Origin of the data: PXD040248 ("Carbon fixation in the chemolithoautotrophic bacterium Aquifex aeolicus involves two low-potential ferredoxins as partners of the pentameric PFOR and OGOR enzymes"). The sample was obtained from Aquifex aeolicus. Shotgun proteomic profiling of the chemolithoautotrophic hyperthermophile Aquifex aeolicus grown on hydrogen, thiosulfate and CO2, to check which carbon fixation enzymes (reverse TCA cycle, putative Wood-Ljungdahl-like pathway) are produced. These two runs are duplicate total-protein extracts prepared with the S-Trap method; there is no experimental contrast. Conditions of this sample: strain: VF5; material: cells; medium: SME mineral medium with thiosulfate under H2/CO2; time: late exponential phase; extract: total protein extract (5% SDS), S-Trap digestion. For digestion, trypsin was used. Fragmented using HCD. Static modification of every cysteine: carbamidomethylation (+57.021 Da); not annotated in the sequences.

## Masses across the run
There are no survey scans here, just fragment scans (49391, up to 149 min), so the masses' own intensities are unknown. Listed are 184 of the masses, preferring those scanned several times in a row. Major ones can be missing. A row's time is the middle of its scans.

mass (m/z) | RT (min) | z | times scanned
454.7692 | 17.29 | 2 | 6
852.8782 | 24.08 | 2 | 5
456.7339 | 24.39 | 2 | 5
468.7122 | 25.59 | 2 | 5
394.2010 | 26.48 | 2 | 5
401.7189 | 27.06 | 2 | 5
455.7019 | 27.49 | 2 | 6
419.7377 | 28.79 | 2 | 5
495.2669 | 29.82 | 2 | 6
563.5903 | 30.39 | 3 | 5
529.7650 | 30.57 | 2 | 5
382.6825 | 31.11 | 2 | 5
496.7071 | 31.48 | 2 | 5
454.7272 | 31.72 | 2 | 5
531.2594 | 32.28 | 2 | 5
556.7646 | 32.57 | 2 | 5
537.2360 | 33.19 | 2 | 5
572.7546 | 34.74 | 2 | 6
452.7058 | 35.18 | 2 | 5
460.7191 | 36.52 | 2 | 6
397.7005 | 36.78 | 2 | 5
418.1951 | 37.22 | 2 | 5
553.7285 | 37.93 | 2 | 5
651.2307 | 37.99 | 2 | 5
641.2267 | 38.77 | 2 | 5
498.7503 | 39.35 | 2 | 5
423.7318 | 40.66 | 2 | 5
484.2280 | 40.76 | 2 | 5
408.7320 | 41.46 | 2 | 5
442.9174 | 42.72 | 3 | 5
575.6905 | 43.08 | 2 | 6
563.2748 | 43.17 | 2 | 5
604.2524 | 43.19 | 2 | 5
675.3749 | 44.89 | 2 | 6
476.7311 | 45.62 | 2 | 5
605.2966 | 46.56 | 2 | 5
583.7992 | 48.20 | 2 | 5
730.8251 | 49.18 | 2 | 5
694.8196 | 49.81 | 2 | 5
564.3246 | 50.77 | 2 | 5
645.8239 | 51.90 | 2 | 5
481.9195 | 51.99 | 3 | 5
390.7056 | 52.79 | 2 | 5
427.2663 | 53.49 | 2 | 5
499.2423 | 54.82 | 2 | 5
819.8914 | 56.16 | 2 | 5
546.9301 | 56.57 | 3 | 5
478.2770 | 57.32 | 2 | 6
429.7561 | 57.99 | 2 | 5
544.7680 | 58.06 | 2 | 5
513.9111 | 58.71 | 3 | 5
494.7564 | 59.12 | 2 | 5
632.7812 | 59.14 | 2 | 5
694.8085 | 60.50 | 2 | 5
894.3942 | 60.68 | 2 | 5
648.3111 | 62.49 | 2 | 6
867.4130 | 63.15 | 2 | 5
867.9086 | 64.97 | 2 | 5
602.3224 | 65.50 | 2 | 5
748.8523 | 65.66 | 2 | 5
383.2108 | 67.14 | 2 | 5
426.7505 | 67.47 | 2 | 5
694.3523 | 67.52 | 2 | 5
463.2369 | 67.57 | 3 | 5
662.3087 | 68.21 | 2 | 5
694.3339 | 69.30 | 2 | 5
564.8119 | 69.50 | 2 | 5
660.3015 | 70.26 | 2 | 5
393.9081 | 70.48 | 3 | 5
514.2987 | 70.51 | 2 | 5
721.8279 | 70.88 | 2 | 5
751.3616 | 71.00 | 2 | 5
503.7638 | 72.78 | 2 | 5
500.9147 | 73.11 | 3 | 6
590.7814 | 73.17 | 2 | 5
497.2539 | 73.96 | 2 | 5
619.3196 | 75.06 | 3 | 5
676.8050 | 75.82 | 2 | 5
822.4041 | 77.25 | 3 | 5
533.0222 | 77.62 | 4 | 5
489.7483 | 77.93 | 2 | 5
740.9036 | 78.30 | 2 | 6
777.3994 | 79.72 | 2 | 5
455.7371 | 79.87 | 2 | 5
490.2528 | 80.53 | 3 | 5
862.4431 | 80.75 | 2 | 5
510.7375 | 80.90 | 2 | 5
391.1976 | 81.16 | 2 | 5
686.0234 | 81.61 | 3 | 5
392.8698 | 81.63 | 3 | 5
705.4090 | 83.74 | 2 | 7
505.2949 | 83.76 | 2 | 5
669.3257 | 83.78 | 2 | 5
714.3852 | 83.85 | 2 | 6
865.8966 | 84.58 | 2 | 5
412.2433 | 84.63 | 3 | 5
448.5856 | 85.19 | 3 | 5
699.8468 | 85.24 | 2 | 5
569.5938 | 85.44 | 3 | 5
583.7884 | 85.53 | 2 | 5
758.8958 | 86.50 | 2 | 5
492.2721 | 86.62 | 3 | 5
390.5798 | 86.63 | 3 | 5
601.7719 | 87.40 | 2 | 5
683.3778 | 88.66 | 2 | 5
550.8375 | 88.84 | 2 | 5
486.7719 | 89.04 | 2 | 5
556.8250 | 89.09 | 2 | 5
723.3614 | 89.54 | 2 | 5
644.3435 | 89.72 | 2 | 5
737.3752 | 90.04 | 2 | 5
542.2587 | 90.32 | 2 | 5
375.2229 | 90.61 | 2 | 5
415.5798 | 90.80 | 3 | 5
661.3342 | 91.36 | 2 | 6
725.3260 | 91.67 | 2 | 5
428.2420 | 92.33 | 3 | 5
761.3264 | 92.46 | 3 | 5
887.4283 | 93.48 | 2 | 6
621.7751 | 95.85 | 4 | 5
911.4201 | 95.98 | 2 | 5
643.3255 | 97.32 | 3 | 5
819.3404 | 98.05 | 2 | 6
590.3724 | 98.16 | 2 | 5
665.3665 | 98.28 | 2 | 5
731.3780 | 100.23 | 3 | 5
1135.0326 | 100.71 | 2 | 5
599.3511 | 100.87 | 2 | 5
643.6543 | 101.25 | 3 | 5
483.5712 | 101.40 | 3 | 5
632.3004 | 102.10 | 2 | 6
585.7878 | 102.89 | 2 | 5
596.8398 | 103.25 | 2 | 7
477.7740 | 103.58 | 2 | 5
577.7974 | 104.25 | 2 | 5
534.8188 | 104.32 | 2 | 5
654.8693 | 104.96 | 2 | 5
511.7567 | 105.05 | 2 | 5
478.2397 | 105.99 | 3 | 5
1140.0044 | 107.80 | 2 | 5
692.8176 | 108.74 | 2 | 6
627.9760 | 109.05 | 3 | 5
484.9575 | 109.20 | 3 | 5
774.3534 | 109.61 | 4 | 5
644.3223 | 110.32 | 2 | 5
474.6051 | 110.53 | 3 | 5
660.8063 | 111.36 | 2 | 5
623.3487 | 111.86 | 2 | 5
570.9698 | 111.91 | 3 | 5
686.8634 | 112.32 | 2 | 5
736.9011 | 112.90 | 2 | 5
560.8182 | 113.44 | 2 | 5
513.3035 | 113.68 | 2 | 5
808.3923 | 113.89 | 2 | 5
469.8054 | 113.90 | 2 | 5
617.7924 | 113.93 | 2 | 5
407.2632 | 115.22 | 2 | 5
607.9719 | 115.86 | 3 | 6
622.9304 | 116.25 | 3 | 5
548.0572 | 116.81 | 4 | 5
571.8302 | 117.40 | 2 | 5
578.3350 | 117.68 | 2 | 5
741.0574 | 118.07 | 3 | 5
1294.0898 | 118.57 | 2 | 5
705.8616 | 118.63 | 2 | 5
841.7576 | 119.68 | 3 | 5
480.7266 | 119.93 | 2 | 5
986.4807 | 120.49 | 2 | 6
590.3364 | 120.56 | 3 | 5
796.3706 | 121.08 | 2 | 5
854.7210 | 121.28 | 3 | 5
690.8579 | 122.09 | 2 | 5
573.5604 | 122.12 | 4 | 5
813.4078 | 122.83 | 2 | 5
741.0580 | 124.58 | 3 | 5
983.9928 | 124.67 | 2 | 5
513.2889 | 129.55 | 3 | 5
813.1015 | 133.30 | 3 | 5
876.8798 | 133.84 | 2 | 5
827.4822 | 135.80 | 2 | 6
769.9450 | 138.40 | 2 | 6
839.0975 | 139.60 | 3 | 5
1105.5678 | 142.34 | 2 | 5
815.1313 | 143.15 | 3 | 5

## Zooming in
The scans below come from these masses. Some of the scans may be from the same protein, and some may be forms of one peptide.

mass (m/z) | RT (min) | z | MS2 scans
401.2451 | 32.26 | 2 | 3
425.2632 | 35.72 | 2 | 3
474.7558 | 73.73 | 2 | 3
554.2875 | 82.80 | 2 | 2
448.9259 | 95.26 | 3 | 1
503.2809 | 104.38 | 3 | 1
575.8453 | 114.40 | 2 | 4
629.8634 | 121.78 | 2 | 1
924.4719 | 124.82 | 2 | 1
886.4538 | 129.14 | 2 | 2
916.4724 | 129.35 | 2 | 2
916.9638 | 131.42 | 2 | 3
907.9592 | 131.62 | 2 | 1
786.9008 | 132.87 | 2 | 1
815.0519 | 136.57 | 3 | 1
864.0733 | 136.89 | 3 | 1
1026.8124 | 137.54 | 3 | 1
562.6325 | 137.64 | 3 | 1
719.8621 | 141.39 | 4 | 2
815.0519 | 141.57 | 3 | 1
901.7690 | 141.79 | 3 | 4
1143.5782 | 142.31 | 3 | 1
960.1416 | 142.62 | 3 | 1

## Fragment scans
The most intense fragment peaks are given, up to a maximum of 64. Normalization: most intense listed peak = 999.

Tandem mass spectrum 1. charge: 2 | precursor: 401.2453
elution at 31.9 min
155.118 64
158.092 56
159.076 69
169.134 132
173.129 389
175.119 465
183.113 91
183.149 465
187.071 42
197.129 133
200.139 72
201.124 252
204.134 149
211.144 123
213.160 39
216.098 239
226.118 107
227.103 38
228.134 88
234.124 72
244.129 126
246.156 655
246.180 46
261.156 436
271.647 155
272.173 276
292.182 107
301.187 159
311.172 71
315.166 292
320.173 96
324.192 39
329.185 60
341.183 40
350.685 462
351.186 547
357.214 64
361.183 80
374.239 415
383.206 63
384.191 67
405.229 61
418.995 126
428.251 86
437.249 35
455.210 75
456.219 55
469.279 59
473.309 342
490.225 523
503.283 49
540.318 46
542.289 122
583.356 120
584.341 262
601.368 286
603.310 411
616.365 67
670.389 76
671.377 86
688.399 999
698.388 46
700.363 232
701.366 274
Putative IDs:
  LSQVLNK (very high)
From: Elongation factor G (fusA, O66428)
Fragment annotation:
ion	m/z
y(2)+	261.16
y(3)+	374.24
y(4)+	473.31
y(5)+	601.37
y(5)++	301.19
y(6)+	688.40
b(2)+	201.12
b(3)+	329.19
b(4)+	428.25
y(2)-NH3+	244.13
y(3)-NH3+	357.21
y(5)-NH3+	584.34
y(6)-H2O+	670.39
y(6)-NH3+	671.38
b(2)-H2O+	183.11
b(3)-H2O+	311.17
a(2)+	173.13
int. SQV	315.17

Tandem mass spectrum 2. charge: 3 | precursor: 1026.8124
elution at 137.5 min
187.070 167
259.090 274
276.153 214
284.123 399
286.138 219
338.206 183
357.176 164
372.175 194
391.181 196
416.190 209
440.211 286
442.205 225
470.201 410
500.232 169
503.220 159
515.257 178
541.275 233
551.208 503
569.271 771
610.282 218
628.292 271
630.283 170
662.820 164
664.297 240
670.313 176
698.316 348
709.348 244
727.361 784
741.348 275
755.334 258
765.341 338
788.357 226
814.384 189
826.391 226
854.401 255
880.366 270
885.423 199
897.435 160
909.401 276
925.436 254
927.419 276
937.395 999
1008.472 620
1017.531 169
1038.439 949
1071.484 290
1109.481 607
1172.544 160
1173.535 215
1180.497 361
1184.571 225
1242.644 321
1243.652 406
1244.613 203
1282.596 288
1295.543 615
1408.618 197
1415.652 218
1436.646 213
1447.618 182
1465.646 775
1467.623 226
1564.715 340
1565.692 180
Putative IDs:
  EEIQQVSAGEICAVVGLDAATGDTLCDEK (very high)
From: Elongation factor G (fusA, O66428)
Fragment annotation:
ion	m/z
y(2)+	276.15
y(3)+	391.18
y(4)+	551.21
y(5)+	664.30
y(6)+	765.34
y(7)+	880.37
y(8)+	937.40
y(9)+	1038.44
y(10)+	1109.48
y(11)+	1180.50
y(12)+	1295.54
y(13)+	1408.62
y(14)+	1465.65
y(15)+	1564.72
b(2)+	259.09
b(3)+	372.18
b(4)+	500.23
b(5)+	628.29
b(6)+	727.36
b(7)+	814.38
b(8)+	885.42
b(10)+	1071.48
b(11)+	1184.57
b(13)+	1415.65
y(14)-H2O+	1447.62
b(5)-H2O+	610.28
b(6)-H2O+	709.35
b(9)-NH3+	925.44
int. GE	187.07
int. GLD	286.14
int. GLDA	357.18

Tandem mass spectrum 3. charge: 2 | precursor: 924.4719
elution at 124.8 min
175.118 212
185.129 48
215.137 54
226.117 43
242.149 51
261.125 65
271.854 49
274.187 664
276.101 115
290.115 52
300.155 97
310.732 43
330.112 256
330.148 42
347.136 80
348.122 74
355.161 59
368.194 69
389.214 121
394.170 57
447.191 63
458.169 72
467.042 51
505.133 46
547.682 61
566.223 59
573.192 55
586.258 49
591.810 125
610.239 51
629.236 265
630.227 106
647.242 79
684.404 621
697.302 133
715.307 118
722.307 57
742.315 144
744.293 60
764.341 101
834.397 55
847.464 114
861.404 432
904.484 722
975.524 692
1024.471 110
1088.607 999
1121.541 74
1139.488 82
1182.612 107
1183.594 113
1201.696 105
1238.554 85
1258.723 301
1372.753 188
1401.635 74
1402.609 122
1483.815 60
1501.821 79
Putative IDs:
  EAM[Oxidation]QNGILAGYPVVDVR (very high)
From: Elongation factor G (fusA, O66428)
Fragment annotation:
ion	m/z
y(1)+	175.12
y(2)+	274.19
y(3)+	389.21
y(6)+	684.40
y(7)+	847.46
y(8)+	904.48
y(9)+	975.52
y(10)+	1088.61
y(11)+	1201.70
y(12)+	1258.72
y(13)+	1372.75
b(3)+	348.12
b(6)+	647.24
b(3)-H2O+	330.11
b(4)-H2O+	458.17
b(5)-NH3+	573.19
b(6)-H2O+	629.24
b(7)-H2O+	742.32
int. LA	185.13
int. LAG	242.15
int. YP	261.13
int. M[Oxidation]Q	276.10
int. AM[Oxidation]Q	347.14

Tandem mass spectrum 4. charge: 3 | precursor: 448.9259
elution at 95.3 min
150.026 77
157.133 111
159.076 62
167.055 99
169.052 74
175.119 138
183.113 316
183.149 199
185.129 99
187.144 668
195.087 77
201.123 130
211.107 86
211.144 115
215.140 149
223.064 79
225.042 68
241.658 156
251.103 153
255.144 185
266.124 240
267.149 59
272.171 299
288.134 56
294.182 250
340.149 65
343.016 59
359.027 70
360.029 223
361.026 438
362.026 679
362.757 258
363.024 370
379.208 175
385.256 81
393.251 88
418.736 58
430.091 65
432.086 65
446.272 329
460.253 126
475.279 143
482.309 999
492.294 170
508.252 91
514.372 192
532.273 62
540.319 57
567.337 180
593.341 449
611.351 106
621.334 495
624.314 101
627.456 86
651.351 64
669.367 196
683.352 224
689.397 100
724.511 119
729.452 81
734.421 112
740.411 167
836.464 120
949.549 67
Putative IDs:
  GHAIIEIEPLPR (very high)
From: Elongation factor G (fusA, O66428)
Fragment annotation:
ion	m/z
y(1)+	175.12
y(2)+	272.17
y(3)+	385.26
y(4)+	482.31
y(4)++	241.66
y(5)+	611.35
b(2)+	195.09
b(3)+	266.12
b(4)+	379.21
b(5)+	492.29
b(6)+	621.33
b(7)+	734.42
y(2)-NH3+	255.14
y(5)-H2O+	593.34
y(10)-NH3++	567.34

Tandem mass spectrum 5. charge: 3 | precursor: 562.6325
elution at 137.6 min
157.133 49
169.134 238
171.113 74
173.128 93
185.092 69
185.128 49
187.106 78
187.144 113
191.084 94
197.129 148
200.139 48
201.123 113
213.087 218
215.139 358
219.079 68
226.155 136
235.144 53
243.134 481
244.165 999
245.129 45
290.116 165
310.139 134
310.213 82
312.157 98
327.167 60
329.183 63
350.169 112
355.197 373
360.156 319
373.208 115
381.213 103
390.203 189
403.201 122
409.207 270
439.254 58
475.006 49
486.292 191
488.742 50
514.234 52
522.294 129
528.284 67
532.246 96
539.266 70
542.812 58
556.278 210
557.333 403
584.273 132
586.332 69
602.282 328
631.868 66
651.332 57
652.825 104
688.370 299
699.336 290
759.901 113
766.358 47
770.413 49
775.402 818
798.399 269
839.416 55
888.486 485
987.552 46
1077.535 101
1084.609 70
Putative IDs:
  LEFPDPVISMAIEPK (very high)
From: Elongation factor G (fusA, O66428)
Fragment annotation:
ion	m/z
y(2)+	244.17
y(3)+	373.21
y(3)++	187.11
y(4)+	486.29
y(5)+	557.33
y(6)+	688.37
y(7)+	775.40
y(8)+	888.49
y(9)+	987.55
y(10)+	1084.61
y(10)++	542.81
b(2)+	243.13
b(3)+	390.20
b(5)+	602.28
b(6)+	699.34
b(7)+	798.40
y(2)-H2O+	226.16
y(3)-H2O+	355.20
b(5)-H2O+	584.27
a(2)+	215.14
a(7)+	770.41
int. AI-CO	157.13
int. PV-CO	169.13
int. IS-CO	173.13
int. PD-CO	185.09
int. AI	185.13
int. SM-CO	191.08
int. PV	197.13
int. IS	201.12
int. PD	213.09
int. SM	219.08
int. FP	245.13
int. SMA	290.12
int. PDP	310.14
int. PVI	310.21
int. DPV	312.16
int. FPD	360.16
int. ISMA	403.20
int. PDPV	409.21
int. PDPVI	522.29
int. PVISM	528.28

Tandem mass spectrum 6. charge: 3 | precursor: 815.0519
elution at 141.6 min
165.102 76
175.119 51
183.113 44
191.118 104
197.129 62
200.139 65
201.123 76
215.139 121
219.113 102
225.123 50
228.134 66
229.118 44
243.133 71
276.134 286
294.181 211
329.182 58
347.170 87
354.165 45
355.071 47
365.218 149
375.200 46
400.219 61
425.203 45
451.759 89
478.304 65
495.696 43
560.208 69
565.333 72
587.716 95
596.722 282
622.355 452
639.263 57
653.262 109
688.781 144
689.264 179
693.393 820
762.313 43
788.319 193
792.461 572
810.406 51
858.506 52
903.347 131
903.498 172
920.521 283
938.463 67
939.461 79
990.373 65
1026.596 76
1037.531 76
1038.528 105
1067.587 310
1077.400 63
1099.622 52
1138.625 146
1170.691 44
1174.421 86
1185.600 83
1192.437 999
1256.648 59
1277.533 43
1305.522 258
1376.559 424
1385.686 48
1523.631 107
Putative IDs:
  DGSYHEVDSSDIAFQVAGSLAFK (very high)
From: Elongation factor G (fusA, O66428)
Fragment annotation:
ion	m/z
y(2)+	294.18
y(3)+	365.22
y(3)++	183.11
y(4)+	478.30
y(5)+	565.33
y(6)+	622.36
y(7)+	693.39
y(8)+	792.46
y(9)+	920.52
y(10)+	1067.59
y(11)+	1138.63
b(5)+	560.21
b(7)+	788.32
b(8)+	903.35
b(9)+	990.37
b(9)++	495.70
b(11)+	1192.44
b(11)++	596.72
b(12)+	1305.52
b(12)++	653.26
b(13)+	1376.56
b(13)++	688.78
b(14)+	1523.63
b(14)++	762.31
y(9)-NH3+	903.50
y(9)-H2O++	451.76
b(11)-H2O+	1174.42
b(11)-H2O++	587.72
a(12)+	1277.53
int. AF-CO	191.12
int. QV-CO	200.14
int. SL	201.12
int. AF	219.11
int. QV	228.13
int. EV	229.12
int. FQ	276.13
int. AGSL	329.18
int. AFQ	347.17
int. FQV	375.20

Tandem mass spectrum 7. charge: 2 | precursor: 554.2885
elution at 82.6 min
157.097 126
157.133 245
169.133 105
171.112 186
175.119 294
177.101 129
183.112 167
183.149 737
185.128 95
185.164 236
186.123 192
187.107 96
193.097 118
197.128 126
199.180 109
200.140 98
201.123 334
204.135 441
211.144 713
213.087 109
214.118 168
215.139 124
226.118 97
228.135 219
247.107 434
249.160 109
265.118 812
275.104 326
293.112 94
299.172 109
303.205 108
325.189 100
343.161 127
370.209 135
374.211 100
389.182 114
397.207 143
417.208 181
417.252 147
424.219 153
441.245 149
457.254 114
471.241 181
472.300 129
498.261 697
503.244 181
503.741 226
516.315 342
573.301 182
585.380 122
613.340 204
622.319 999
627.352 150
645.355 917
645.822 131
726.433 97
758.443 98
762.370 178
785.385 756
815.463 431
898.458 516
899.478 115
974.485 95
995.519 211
Putative IDs:
  EYGIEVNVGK (very high)
From: Elongation factor G (fusA, O66428)
Fragment annotation:
ion	m/z
y(2)+	204.14
y(3)+	303.21
y(4)+	417.25
y(5)+	516.32
y(6)+	645.36
y(7)+	758.44
y(8)+	815.46
b(2)+	293.11
y(2)-H2O+	186.12
y(2)-NH3+	187.11
y(6)-H2O+	627.35
b(2)-H2O+	275.10
a(2)+	265.12
int. EVN	343.16
int. VNVG	370.21

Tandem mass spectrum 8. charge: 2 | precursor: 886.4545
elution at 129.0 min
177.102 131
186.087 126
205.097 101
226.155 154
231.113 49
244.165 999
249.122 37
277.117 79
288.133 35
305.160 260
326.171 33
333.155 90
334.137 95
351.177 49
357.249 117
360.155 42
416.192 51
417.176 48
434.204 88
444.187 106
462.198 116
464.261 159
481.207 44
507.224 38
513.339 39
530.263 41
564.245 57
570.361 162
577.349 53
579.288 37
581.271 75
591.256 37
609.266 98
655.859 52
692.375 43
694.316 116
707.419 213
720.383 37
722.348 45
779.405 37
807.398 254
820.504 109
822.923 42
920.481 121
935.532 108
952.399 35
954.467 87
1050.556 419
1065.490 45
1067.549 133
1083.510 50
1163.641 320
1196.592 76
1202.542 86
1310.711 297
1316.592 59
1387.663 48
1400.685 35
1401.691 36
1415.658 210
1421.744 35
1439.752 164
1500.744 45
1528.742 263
Putative IDs:
  GAGFEFIDDIHGGVIPK (very high)
From: Elongation factor G (fusA, O66428)
Fragment annotation:
ion	m/z
y(2)+	244.17
y(3)+	357.25
y(5)+	513.34
y(6)+	570.36
y(7)+	707.42
y(8)+	820.50
y(9)+	935.53
y(10)+	1050.56
y(11)+	1163.64
y(12)+	1310.71
y(12)++	655.86
y(13)+	1439.75
y(13)++	720.38
b(3)+	186.09
b(4)+	333.16
b(5)+	462.20
b(6)+	609.27
b(7)+	722.35
b(9)+	952.40
b(10)+	1065.49
b(11)+	1202.54
b(13)+	1316.59
b(14)+	1415.66
b(15)+	1528.74
y(2)-H2O+	226.16
y(13)-H2O+	1421.74
b(5)-H2O+	444.19
b(6)-H2O+	591.26
a(4)+	305.16
a(5)+	434.20
a(6)+	581.27
a(14)+	1387.66
a(15)+	1500.74
int. GF-CO	177.10
int. GF	205.10
int. FE-CO	249.12
int. FE	277.12
int. GFE	334.14
int. HGGV	351.18
int. GFEF	481.21

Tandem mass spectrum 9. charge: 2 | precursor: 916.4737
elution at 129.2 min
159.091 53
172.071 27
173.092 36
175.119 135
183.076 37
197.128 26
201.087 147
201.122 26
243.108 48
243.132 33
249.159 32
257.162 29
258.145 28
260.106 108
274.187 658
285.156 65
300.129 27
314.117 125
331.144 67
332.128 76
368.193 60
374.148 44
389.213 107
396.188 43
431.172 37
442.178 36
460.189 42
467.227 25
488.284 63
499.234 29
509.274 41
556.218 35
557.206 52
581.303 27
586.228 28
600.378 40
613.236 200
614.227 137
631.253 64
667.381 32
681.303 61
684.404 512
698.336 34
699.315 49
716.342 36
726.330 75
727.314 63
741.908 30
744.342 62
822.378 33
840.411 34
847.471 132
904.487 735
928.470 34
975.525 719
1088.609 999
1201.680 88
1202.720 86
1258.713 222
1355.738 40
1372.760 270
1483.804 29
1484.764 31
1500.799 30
Against scan 3, this peptide measures about 16.00 Da lighter. Recurring here: scan 3's y(6)+, y(7)+, y(8)+, y(9)+, y(10)+, y(11)+, y(12)+ and y(13)+. Moved by the same mass: scan 3's b(3)+ to 332.13, b(6)+ to 631.25.
Putative IDs:
  EAMQNGILAGYPVVDVR (very high)
From: Elongation factor G (fusA, O66428)
Fragment annotation:
ion	m/z
y(1)+	175.12
y(2)+	274.19
y(3)+	389.21
y(4)+	488.28
y(6)+	684.40
y(7)+	847.47
y(8)+	904.49
y(9)+	975.53
y(10)+	1088.61
y(11)+	1201.68
y(12)+	1258.71
y(13)+	1372.76
y(14)+	1500.80
b(2)+	201.09
b(3)+	332.13
b(4)+	460.19
b(6)+	631.25
b(7)+	744.34
y(2)-NH3+	257.16
y(6)-NH3+	667.38
y(13)-NH3+	1355.74
y(14)-NH3+	1483.80
y(14)-H2O++	741.91
b(2)-H2O+	183.08
b(3)-H2O+	314.12
b(4)-H2O+	442.18
b(5)-H2O+	556.22
b(5)-NH3+	557.21
b(6)-H2O+	613.24
b(6)-NH3+	614.23
b(7)-H2O+	726.33
b(7)-NH3+	727.31
a(2)+	173.09
a(7)+	716.34
int. NG	172.07
int. PV	197.13
int. QN	243.11
int. MQ	260.11
int. NGI	285.16
int. QNG	300.13
int. AMQ	331.14
int. MQN	374.15
int. MQNG	431.17

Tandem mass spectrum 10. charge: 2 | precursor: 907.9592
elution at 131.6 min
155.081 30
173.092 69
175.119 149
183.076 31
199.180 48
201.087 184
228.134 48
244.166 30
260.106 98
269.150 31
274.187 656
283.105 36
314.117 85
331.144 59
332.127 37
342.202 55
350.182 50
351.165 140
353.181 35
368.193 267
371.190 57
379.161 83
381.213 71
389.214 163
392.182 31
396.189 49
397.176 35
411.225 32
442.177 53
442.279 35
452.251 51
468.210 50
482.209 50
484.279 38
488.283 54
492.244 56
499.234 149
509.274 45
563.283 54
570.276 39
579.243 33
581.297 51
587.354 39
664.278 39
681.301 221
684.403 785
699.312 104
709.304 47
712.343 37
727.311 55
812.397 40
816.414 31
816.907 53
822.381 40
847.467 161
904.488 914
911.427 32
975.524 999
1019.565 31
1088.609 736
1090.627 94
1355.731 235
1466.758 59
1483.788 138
Compared with scan 9, this peptide measures about 17.03 Da lighter. The peaks in common include scan 9's y(2)+, y(3)+, y(4)+, y(6)+, y(7)+, y(8)+, y(9)+ and y(10)+. Moved by the same mass: that scan's b(7)+ to 727.31, y(13)+ to 1355.73, y(14)+ to 1483.79.
Putative IDs:
  EAMQN[Ammonia-loss]GILAGYPVVDVR (moderate)
From: Elongation factor G (fusA, O66428), if the peptide is right
Fragment annotation:
ion	m/z
y(1)+	175.12
y(2)+	274.19
y(3)+	389.21
y(4)+	488.28
y(5)+	587.35
y(6)+	684.40
y(7)+	847.47
y(8)+	904.49
y(9)+	975.52
y(10)+	1088.61
y(13)+	1355.73
y(14)+	1483.79
b(2)+	201.09
b(3)+	332.13
b(7)+	727.31
b(9)+	911.43
y(14)-NH3+	1466.76
b(2)-H2O+	183.08
b(3)-H2O+	314.12
b(4)-H2O+	442.18
b(7)-H2O+	709.30
b(8)-H2O+	822.38
a(2)+	173.09
a(7)+	699.31
int. MQ	260.11
int. QN[Ammonia-loss]G	283.11
int. AMQ	331.14
int. N[Ammonia-loss]GIL	381.21
int. QN[Ammonia-loss]GI	396.19
int. PVVD	411.23

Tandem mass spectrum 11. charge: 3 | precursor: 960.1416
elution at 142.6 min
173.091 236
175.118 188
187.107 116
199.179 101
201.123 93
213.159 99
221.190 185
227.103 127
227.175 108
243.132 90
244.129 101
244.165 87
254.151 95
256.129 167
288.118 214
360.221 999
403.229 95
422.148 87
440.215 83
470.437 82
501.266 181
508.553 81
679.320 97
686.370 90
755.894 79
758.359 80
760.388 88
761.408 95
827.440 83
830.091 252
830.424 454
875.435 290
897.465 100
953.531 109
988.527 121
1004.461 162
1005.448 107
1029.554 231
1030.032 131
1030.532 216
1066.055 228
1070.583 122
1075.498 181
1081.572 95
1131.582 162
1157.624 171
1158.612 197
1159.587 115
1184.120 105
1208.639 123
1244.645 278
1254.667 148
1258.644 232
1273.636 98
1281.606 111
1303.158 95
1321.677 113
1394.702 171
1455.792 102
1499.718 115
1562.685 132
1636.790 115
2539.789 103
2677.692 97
Putative IDs:
  ATTDPETGQILIHGMGELHLEIMVDR via the M+2 peak (moderate)
  ATTDPETGQ[Deamidated]ILIHGMGELHLEIMVDR via the M+1 peak (very low)
  IIYSALEVASVGLTEEQAEDEDIEVR (very low)
From: Elongation factor G (fusA, O66428)
Fragment annotation, taking the likeliest candidate:
ion	m/z
y(1)+	175.12
y(10)+	1254.67
y(13)+	1499.72
y(14)+	1636.79
y(15)++	875.44
y(17)++	988.53
y(20)++	1131.58
y(22)++	1244.65
b(2)+	173.09
y(25)-NH3++	1394.70
b(3)-H2O+	256.13
int. ETG	288.12

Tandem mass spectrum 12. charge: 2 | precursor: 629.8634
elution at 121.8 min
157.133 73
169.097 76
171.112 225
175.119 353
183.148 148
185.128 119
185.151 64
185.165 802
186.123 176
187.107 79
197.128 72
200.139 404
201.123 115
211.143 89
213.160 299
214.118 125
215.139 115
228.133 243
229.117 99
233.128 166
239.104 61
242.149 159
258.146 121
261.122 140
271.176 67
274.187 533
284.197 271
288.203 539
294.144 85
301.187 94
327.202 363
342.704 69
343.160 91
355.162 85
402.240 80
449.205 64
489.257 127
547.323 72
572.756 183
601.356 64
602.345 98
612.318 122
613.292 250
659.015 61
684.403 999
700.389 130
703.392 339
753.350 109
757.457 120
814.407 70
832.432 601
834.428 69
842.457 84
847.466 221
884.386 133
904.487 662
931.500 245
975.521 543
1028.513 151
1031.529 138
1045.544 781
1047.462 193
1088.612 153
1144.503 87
Against scan 9, the neutral mass is about 573.22 Da lighter. Recurring here: scan 9's y(1)+, y(2)+, y(6)+, y(7)+, y(8)+, y(9)+ and y(10)+.
Putative IDs:
  GILAGYPVVDVR (very high)
From: Elongation factor G (fusA, O66428)
Fragment annotation:
ion	m/z
y(1)+	175.12
y(2)+	274.19
y(6)+	684.40
y(6)++	342.70
y(7)+	847.47
y(8)+	904.49
y(9)+	975.52
y(10)+	1088.61
y(11)++	601.36
b(2)+	171.11
b(3)+	284.20
int. LAG	242.15

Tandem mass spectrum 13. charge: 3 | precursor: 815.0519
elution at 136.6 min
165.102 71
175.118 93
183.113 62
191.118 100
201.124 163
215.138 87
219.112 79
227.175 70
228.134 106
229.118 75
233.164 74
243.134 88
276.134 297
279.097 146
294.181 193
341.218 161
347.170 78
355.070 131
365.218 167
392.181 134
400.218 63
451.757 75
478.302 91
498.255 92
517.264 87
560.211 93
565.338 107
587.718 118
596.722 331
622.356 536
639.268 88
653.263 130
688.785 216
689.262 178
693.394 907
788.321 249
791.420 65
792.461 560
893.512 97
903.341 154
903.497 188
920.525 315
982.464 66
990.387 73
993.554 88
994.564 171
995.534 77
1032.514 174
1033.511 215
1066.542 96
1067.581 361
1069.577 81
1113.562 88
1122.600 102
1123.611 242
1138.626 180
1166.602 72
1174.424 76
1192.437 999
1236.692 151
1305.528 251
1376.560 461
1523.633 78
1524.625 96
The same precursor as scan 6, but 5 min earlier. Recurring here: that scan's y(4)+, y(5)+, y(6)+, y(7)+, y(8)+, y(9)+, y(10)+ and y(11)+.
Putative IDs:
  DGSYHEVDSSDIAFQVAGSLAFK (very high)
From: Elongation factor G (fusA, O66428)
Fragment annotation:
ion	m/z
y(2)+	294.18
y(3)+	365.22
y(3)++	183.11
y(4)+	478.30
y(5)+	565.34
y(6)+	622.36
y(7)+	693.39
y(8)+	792.46
y(9)+	920.53
y(10)+	1067.58
y(11)+	1138.63
b(5)+	560.21
b(7)+	788.32
b(8)+	903.34
b(9)+	990.39
b(11)+	1192.44
b(11)++	596.72
b(12)+	1305.53
b(12)++	653.26
b(13)+	1376.56
b(13)++	688.79
b(14)+	1523.63
y(9)-NH3+	903.50
y(9)-H2O++	451.76
b(11)-H2O+	1174.42
b(11)-H2O++	587.72
int. AF-CO	191.12
int. SL	201.12
int. AF	219.11
int. QV	228.13
int. EV	229.12
int. FQ	276.13
int. AFQ	347.17
b(14)+ iso1	1524.63

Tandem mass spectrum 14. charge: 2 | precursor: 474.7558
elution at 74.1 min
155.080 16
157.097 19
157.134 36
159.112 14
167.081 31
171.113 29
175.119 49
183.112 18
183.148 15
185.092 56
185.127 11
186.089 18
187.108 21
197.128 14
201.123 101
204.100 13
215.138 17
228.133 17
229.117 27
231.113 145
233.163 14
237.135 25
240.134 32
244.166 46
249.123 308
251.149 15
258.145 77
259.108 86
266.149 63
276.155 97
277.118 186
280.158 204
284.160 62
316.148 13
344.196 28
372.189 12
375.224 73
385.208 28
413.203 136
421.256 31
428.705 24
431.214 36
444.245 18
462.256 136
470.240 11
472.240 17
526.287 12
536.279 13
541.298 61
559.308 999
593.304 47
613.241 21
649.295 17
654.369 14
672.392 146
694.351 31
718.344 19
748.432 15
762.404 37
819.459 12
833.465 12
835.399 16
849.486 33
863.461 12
Putative IDs:
  EFIPSVEK (very high)
From: Elongation factor G (fusA, O66428)
Fragment annotation:
ion	m/z
y(2)+	276.16
y(3)+	375.22
y(4)+	462.26
y(5)+	559.31
y(5)++	280.16
y(6)+	672.39
y(7)+	819.46
b(2)+	277.12
y(2)-H2O+	258.15
y(4)-H2O+	444.25
y(5)-H2O+	541.30
b(2)-H2O+	259.11
b(3)-H2O+	372.19
a(2)+	249.12
int. PS-CO	157.10
int. SV-CO	159.11
int. PS-H2O	167.08
int. PS	185.09
int. SV	187.11
int. VE-CO	201.12
int. VE	229.12
int. PSV-H2O	266.15
int. PSV	284.16
int. SVE	316.15
int. PSVE	413.20

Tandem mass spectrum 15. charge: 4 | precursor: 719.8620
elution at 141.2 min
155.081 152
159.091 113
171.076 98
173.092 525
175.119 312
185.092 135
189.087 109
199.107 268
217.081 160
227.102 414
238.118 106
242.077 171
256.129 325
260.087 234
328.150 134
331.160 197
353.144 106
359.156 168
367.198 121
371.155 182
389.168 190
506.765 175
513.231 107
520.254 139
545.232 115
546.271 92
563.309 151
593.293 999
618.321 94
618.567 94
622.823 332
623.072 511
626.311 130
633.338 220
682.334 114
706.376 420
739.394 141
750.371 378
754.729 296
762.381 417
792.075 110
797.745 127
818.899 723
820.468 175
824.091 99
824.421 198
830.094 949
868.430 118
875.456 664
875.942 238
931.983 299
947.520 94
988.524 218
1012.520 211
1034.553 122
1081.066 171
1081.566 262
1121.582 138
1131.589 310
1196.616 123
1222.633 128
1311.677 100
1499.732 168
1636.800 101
Putative IDs:
  ATTDPETGQILIHGMGELHLEIMVDR (very high)
From: Elongation factor G (fusA, O66428)
Fragment annotation:
ion	m/z
y(1)+	175.12
y(4)+	520.25
y(5)+	633.34
y(6)+	762.38
y(8)+	1012.52
y(8)++	506.77
y(9)++	563.31
y(11)+	1311.68
y(13)+	1499.73
y(13)++	750.37
y(14)+	1636.80
y(14)++	818.90
y(14)+++	546.27
y(16)++	931.98
y(17)++	988.52
y(19)++	1081.07
y(20)++	1131.59
y(20)+++	754.73
y(21)+++	797.75
y(23)+++	868.43
b(2)+	173.09
b(4)+	389.17
b(2)-H2O+	155.08
b(3)-H2O+	256.13
b(4)-H2O+	371.16
b(12)-H2O+	1222.63
int. TD-CO	189.09
int. PE-CO	199.11
int. TD	217.08
int. PE	227.10
int. PET	328.15
int. PETGQ	513.23
int. PETGQI	626.31
y(19)++ iso1	1081.57

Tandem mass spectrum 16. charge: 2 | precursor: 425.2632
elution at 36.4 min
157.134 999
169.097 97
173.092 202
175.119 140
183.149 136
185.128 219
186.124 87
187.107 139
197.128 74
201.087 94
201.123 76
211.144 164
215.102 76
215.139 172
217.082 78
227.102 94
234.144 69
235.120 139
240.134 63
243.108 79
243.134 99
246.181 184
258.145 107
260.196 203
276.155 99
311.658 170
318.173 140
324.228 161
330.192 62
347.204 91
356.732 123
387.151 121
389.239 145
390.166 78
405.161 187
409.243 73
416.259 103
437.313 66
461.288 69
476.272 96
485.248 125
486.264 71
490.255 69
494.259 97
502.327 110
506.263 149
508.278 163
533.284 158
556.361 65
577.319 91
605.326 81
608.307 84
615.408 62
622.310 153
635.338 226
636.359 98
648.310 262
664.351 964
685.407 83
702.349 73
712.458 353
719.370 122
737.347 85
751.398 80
Putative IDs:
  HPIILEK (very high)
From: Elongation factor G (fusA, O66428)
Fragment annotation:
ion	m/z
y(2)+	276.16
y(3)+	389.24
y(4)+	502.33
y(5)+	615.41
y(6)+	712.46
y(6)++	356.73
b(2)+	235.12
b(4)+	461.29
y(2)-H2O+	258.15
b(3)-H2O+	330.19
b(5)-H2O+	556.36
b(6)-H2O+	685.41
precursor-H2O++	416.26

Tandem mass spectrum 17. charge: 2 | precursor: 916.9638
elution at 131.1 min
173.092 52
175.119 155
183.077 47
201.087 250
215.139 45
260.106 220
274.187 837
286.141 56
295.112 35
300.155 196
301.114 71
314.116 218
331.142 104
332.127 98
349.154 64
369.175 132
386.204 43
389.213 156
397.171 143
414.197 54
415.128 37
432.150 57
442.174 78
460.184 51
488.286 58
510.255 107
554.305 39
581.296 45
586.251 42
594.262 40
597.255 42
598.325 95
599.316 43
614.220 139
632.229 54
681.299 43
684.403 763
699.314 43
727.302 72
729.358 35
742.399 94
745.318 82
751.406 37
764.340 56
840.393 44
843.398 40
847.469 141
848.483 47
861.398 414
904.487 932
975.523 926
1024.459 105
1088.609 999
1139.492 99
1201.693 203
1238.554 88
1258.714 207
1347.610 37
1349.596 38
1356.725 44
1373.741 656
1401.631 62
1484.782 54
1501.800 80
Compared with scan 9, the neutral mass is about 0.98 Da heavier. The peaks in common include scan 9's y(4)+, y(6)+, y(7)+, y(8)+, y(9)+, y(10)+, y(11)+ and y(12)+. Moved by the same mass: scan 9's b(6)+ to 632.23, b(7)+ to 745.32, y(13)+ to 1373.74, y(14)+ to 1501.80.
Putative IDs:
  EAMQN[Deamidated]GILAGYPVVDVR (very high)
From: Elongation factor G (fusA, O66428)
Fragment annotation:
ion	m/z
y(1)+	175.12
y(2)+	274.19
y(3)+	389.21
y(4)+	488.29
y(6)+	684.40
y(7)+	847.47
y(8)+	904.49
y(9)+	975.52
y(10)+	1088.61
y(11)+	1201.69
y(12)+	1258.71
y(13)+	1373.74
y(14)+	1501.80
y(14)++	751.41
b(2)+	201.09
b(3)+	332.13
b(4)+	460.18
b(6)+	632.23
b(7)+	745.32
y(13)-NH3+	1356.73
y(14)-NH3+	1484.78
y(14)-H2O++	742.40
b(2)-H2O+	183.08
b(3)-H2O+	314.12
b(4)-H2O+	442.17
b(6)-H2O+	614.22
b(7)-H2O+	727.30
b(8)-H2O+	840.39
a(2)+	173.09
int. MQ	260.11
int. N[Deamidated]GI	286.14
int. QN[Deamidated]G	301.11
int. AMQ	331.14
int. QN[Deamidated]GI	414.20

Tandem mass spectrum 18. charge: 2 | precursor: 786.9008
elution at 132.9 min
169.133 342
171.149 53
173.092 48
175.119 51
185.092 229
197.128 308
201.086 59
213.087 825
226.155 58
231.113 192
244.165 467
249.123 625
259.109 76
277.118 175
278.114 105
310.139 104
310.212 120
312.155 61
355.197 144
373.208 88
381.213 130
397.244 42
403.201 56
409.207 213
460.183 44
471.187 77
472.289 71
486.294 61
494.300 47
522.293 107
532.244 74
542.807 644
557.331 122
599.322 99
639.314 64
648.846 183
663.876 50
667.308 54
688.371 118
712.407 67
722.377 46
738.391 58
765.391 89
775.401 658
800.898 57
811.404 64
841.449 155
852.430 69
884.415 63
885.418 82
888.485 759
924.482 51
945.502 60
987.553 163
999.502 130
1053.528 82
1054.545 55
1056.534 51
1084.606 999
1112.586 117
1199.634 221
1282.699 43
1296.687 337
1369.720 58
Compared with scan 5, the neutral mass is about 113.09 Da lighter. The peaks in common include that scan's y(4)+, y(5)+, y(6)+, y(7)+, y(8)+, y(9)+, y(10)+ and y(10)++. Shifted by that mass: scan 5's b(3)+ to 277.12 (b(2)+ here).
Putative IDs:
  EFPDPVISMAIEPK (very high)
From: Elongation factor G (fusA, O66428)
Fragment annotation:
ion	m/z
y(2)+	244.17
y(3)+	373.21
y(4)+	486.29
y(5)+	557.33
y(6)+	688.37
y(7)+	775.40
y(8)+	888.49
y(9)+	987.55
y(10)+	1084.61
y(10)++	542.81
y(11)+	1199.63
y(12)+	1296.69
y(12)++	648.85
y(13)++	722.38
b(2)+	277.12
y(2)-H2O+	226.16
y(3)-H2O+	355.20
b(2)-H2O+	259.11
b(4)-H2O+	471.19
b(6)-H2O+	667.31
a(2)+	249.12
int. PV-CO	169.13
int. PD-CO	185.09
int. PV	197.13
int. PD	213.09
int. PDP	310.14
int. PVI	310.21
int. DPV	312.16
int. PVIS	397.24
int. ISMA	403.20
int. PDPV	409.21
int. PDPVI	522.29
int. PVISMA	599.32

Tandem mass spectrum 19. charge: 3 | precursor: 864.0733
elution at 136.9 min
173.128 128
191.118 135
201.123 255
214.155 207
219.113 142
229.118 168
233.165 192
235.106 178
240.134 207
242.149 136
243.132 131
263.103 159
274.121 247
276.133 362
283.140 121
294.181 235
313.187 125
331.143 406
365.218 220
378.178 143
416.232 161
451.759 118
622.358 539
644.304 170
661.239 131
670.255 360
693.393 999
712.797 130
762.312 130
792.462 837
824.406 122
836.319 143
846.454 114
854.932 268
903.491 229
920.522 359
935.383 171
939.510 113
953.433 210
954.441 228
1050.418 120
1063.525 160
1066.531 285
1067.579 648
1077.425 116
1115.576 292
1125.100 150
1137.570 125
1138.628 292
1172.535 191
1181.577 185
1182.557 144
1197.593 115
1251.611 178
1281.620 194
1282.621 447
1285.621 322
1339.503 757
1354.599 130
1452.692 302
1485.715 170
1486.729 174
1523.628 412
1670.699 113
Against scan 6, this peptide measures about 147.06 Da heavier. Recurring here: that scan's y(2)+, y(3)+, y(6)+, y(7)+, y(8)+, y(9)+, y(10)+ and y(11)+. Moved by the same mass, divided by the ion's charge: scan 6's b(7)+ to 935.38 (b(8)+ here), b(8)+ to 1050.42 (b(9)+ here), b(11)+ to 1339.50 (b(12)+ here), b(11)++ to 670.26 (b(12)++ here), b(13)+ to 1523.63 (b(14)+ here).
Putative IDs:
  FDGSYHEVDSSDIAFQVAGSLAFK (very high)
From: Elongation factor G (fusA, O66428)
Fragment annotation:
ion	m/z
y(2)+	294.18
y(3)+	365.22
y(6)+	622.36
y(7)+	693.39
y(8)+	792.46
y(9)+	920.52
y(10)+	1067.58
y(11)+	1138.63
b(2)+	263.10
b(7)+	836.32
b(8)+	935.38
b(9)+	1050.42
b(12)+	1339.50
b(12)++	670.26
b(14)+	1523.63
b(14)++	762.31
b(15)+	1670.70
y(9)-NH3+	903.49
y(9)-H2O++	451.76
a(2)+	235.11
int. SL-CO	173.13
int. AF-CO	191.12
int. SL	201.12
int. AF	219.11
int. EV	229.12
int. FQ	276.13

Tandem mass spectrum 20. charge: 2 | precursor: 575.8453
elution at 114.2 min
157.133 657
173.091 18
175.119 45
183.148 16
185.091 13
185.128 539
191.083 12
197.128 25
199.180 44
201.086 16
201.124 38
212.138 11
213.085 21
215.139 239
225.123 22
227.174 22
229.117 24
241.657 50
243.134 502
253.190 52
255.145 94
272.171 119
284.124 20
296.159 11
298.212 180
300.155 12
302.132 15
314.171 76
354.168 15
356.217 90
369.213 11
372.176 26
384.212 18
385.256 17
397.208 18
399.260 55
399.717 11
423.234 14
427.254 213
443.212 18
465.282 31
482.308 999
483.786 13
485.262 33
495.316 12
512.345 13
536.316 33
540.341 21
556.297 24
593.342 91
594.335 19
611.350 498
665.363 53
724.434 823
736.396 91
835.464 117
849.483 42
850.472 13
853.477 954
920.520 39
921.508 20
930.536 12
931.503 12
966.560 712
Against scan 4, this peptide measures about 194.08 Da lighter. Recurring here: scan 4's y(1)+, y(2)+, y(3)+, y(4)+ and y(5)+. Shifted by that mass: that scan's b(4)+ to 185.13 (b(2)+ here), b(5)+ to 298.21 (b(3)+ here), b(6)+ to 427.25 (b(4)+ here), b(7)+ to 540.34 (b(5)+ here).
Putative IDs:
  AIIEIEPLPR (very high)
From: Elongation factor G (fusA, O66428)
Fragment annotation:
ion	m/z
y(1)+	175.12
y(2)+	272.17
y(3)+	385.26
y(4)+	482.31
y(5)+	611.35
y(6)+	724.43
y(7)+	853.48
y(8)+	966.56
y(8)++	483.79
b(2)+	185.13
b(3)+	298.21
b(4)+	427.25
b(5)+	540.34
y(2)-NH3+	255.15
y(4)-NH3+	465.28
y(5)-H2O+	593.34
y(7)-H2O+	835.46
a(2)+	157.13
a(4)+	399.26
a(5)+	512.35
int. II-CO	199.18
int. IE-CO	215.14
int. IE-H2O	225.12
int. II	227.17
int. IE	243.13
int. EIE-H2O	354.17
int. IIE	356.22
int. EIE	372.18
int. IEIE	485.26

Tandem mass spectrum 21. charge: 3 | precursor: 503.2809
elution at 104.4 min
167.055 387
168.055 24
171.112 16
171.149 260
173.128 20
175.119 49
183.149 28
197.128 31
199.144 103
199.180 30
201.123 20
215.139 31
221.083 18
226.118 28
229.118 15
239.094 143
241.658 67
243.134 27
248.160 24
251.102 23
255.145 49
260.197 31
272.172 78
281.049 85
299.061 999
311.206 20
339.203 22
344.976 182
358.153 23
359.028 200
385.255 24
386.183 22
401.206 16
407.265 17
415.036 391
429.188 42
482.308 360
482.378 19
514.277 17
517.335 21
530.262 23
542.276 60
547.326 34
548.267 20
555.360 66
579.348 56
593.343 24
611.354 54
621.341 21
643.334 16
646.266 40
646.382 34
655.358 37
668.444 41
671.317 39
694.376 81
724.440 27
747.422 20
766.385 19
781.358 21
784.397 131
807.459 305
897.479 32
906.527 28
Against scan 4, the neutral mass is about 163.07 Da heavier. Shared peaks include that scan's y(1)+, y(2)+, y(3)+, y(4)+, y(4)++ and y(5)+. Shifted by that mass: that scan's b(2)+ to 358.15 (b(3)+ here), b(3)+ to 429.19 (b(4)+ here), b(4)+ to 542.28 (b(5)+ here), b(5)+ to 655.36 (b(6)+ here), b(6)+ to 784.40 (b(7)+ here).
Putative IDs:
  YGHAIIEIEPLPR (very high)
From: Elongation factor G (fusA, O66428)
Fragment annotation:
ion	m/z
y(1)+	175.12
y(2)+	272.17
y(3)+	385.26
y(4)+	482.31
y(4)++	241.66
y(5)+	611.35
y(6)+	724.44
b(3)+	358.15
b(4)+	429.19
b(5)+	542.28
b(6)+	655.36
b(7)+	784.40
b(8)+	897.48
y(2)-NH3+	255.15
y(5)-H2O+	593.34
b(7)-H2O+	766.39
a(5)+	514.28

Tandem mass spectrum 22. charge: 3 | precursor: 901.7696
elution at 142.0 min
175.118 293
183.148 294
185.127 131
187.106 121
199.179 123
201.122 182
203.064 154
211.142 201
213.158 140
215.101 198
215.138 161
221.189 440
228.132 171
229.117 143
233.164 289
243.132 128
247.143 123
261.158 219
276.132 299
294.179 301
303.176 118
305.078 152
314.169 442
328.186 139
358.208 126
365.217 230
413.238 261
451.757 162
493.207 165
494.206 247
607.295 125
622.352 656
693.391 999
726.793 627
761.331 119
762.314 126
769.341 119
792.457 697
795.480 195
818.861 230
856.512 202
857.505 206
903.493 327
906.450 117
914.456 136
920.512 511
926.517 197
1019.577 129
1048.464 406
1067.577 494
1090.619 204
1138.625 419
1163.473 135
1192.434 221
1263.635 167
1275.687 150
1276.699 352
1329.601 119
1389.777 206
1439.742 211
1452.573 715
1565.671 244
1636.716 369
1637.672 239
Relative to scan 19, the neutral mass is about 113.09 Da heavier. Recurring here: scan 19's y(2)+, y(3)+, y(6)+, y(7)+, y(8)+, y(9)+, y(10)+ and y(11)+. Moved by the same mass, divided by the ion's charge: that scan's b(8)+ to 1048.46 (b(9)+ here), b(12)+ to 1452.57 (b(13)+ here), b(12)++ to 726.79 (b(13)++ here), b(14)+ to 1636.72 (b(15)+ here), b(14)++ to 818.86 (b(15)++ here).
Putative IDs:
  LFDGSYHEVDSSDIAFQVAGSLAFK (high)
From: Elongation factor G (fusA, O66428)
Fragment annotation:
ion	m/z
y(2)+	294.18
y(3)+	365.22
y(6)+	622.35
y(7)+	693.39
y(8)+	792.46
y(9)+	920.51
y(10)+	1067.58
y(11)+	1138.63
b(2)+	261.16
b(9)+	1048.46
b(10)+	1163.47
b(13)+	1452.57
b(13)++	726.79
b(14)+	1565.67
b(15)+	1636.72
b(15)++	818.86
y(9)-NH3+	903.49
y(9)-H2O++	451.76
a(2)+	233.16
int. IA	185.13
int. VD-CO	187.11
int. SL	201.12
int. DS	203.06
int. VD	215.10
int. QV	228.13
int. EV	229.12
int. FQ	276.13

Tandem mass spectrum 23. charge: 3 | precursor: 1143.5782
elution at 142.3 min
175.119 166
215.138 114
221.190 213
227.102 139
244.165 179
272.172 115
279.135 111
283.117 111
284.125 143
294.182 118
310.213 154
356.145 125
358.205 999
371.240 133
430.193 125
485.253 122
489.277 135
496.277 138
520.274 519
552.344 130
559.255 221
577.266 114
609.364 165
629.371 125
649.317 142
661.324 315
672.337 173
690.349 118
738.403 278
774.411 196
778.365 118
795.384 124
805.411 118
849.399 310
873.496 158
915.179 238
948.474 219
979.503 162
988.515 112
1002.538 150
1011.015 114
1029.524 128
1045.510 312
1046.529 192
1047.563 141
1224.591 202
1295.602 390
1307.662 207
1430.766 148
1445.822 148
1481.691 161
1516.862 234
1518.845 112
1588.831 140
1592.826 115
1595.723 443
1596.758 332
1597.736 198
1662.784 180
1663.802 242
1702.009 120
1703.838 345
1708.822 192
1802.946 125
Putative IDs:
  ADPVLLEPIMEVEVETPEKYVGDVIGDLNSR via the M+2 peak (high)
From: Elongation factor G (fusA, O66428)
Fragment annotation:
ion	m/z
y(1)+	175.12
y(4)+	489.28
y(6)+	661.32
y(7)+	774.41
y(8)+	873.50
y(9)+	988.52
y(10)+	1045.51
y(12)+	1307.66
b(3)+	284.13
b(5)+	496.28
b(6)+	609.36
b(7)+	738.40

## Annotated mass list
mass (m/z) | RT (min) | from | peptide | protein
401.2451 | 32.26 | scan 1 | LSQVLNK | fusA
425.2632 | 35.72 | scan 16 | HPIILEK | fusA
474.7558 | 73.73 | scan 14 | EFIPSVEK | fusA
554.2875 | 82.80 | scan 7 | EYGIEVNVGK | fusA
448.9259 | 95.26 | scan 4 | GHAIIEIEPLPR | fusA
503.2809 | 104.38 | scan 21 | YGHAIIEIEPLPR | fusA
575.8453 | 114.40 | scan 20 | AIIEIEPLPR | fusA
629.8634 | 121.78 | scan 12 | GILAGYPVVDVR | fusA
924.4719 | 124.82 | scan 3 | EAM[Oxidation]QNGILAGYPVVDVR | fusA
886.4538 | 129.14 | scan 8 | GAGFEFIDDIHGGVIPK | fusA
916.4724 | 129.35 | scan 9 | EAMQNGILAGYPVVDVR | fusA
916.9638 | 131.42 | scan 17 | EAMQN[Deamidated]GILAGYPVVDVR | fusA
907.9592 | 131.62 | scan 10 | EAMQN[Ammonia-loss]GILAGYPVVDVR (uncertain) | fusA, if the peptide is right
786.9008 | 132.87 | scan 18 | EFPDPVISMAIEPK | fusA
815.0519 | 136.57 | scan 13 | DGSYHEVDSSDIAFQVAGSLAFK | fusA
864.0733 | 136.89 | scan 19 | FDGSYHEVDSSDIAFQVAGSLAFK | fusA
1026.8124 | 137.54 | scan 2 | EEIQQVSAGEICAVVGLDAATGDTLCDEK | fusA
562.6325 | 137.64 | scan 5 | LEFPDPVISMAIEPK | fusA
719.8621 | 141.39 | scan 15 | ATTDPETGQILIHGMGELHLEIMVDR | fusA
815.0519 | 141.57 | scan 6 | DGSYHEVDSSDIAFQVAGSLAFK | fusA
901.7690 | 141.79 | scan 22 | LFDGSYHEVDSSDIAFQVAGSLAFK | fusA
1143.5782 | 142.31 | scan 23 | ADPVLLEPIMEVEVETPEKYVGDVIGDLNSR via the M+2 peak | fusA
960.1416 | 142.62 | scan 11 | ATTDPETGQILIHGMGELHLEIMVDR via the M+2 peak (uncertain) | fusA

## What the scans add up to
- Scans 1, 2, 3, 4, 5, 6, 7, 8, 9, 11, 12, 13, 14, 15, 16, 17, 18, 19, 20, 21, 22 and 23: 18 peptides of Elongation factor G (fusA, O66428). These scans cover residues 368-418, 426-432, 442-467, 471-480, 509-546, 550-566, 569-593 and 599-629 of its 699 residues. Scan 10 may belong here too.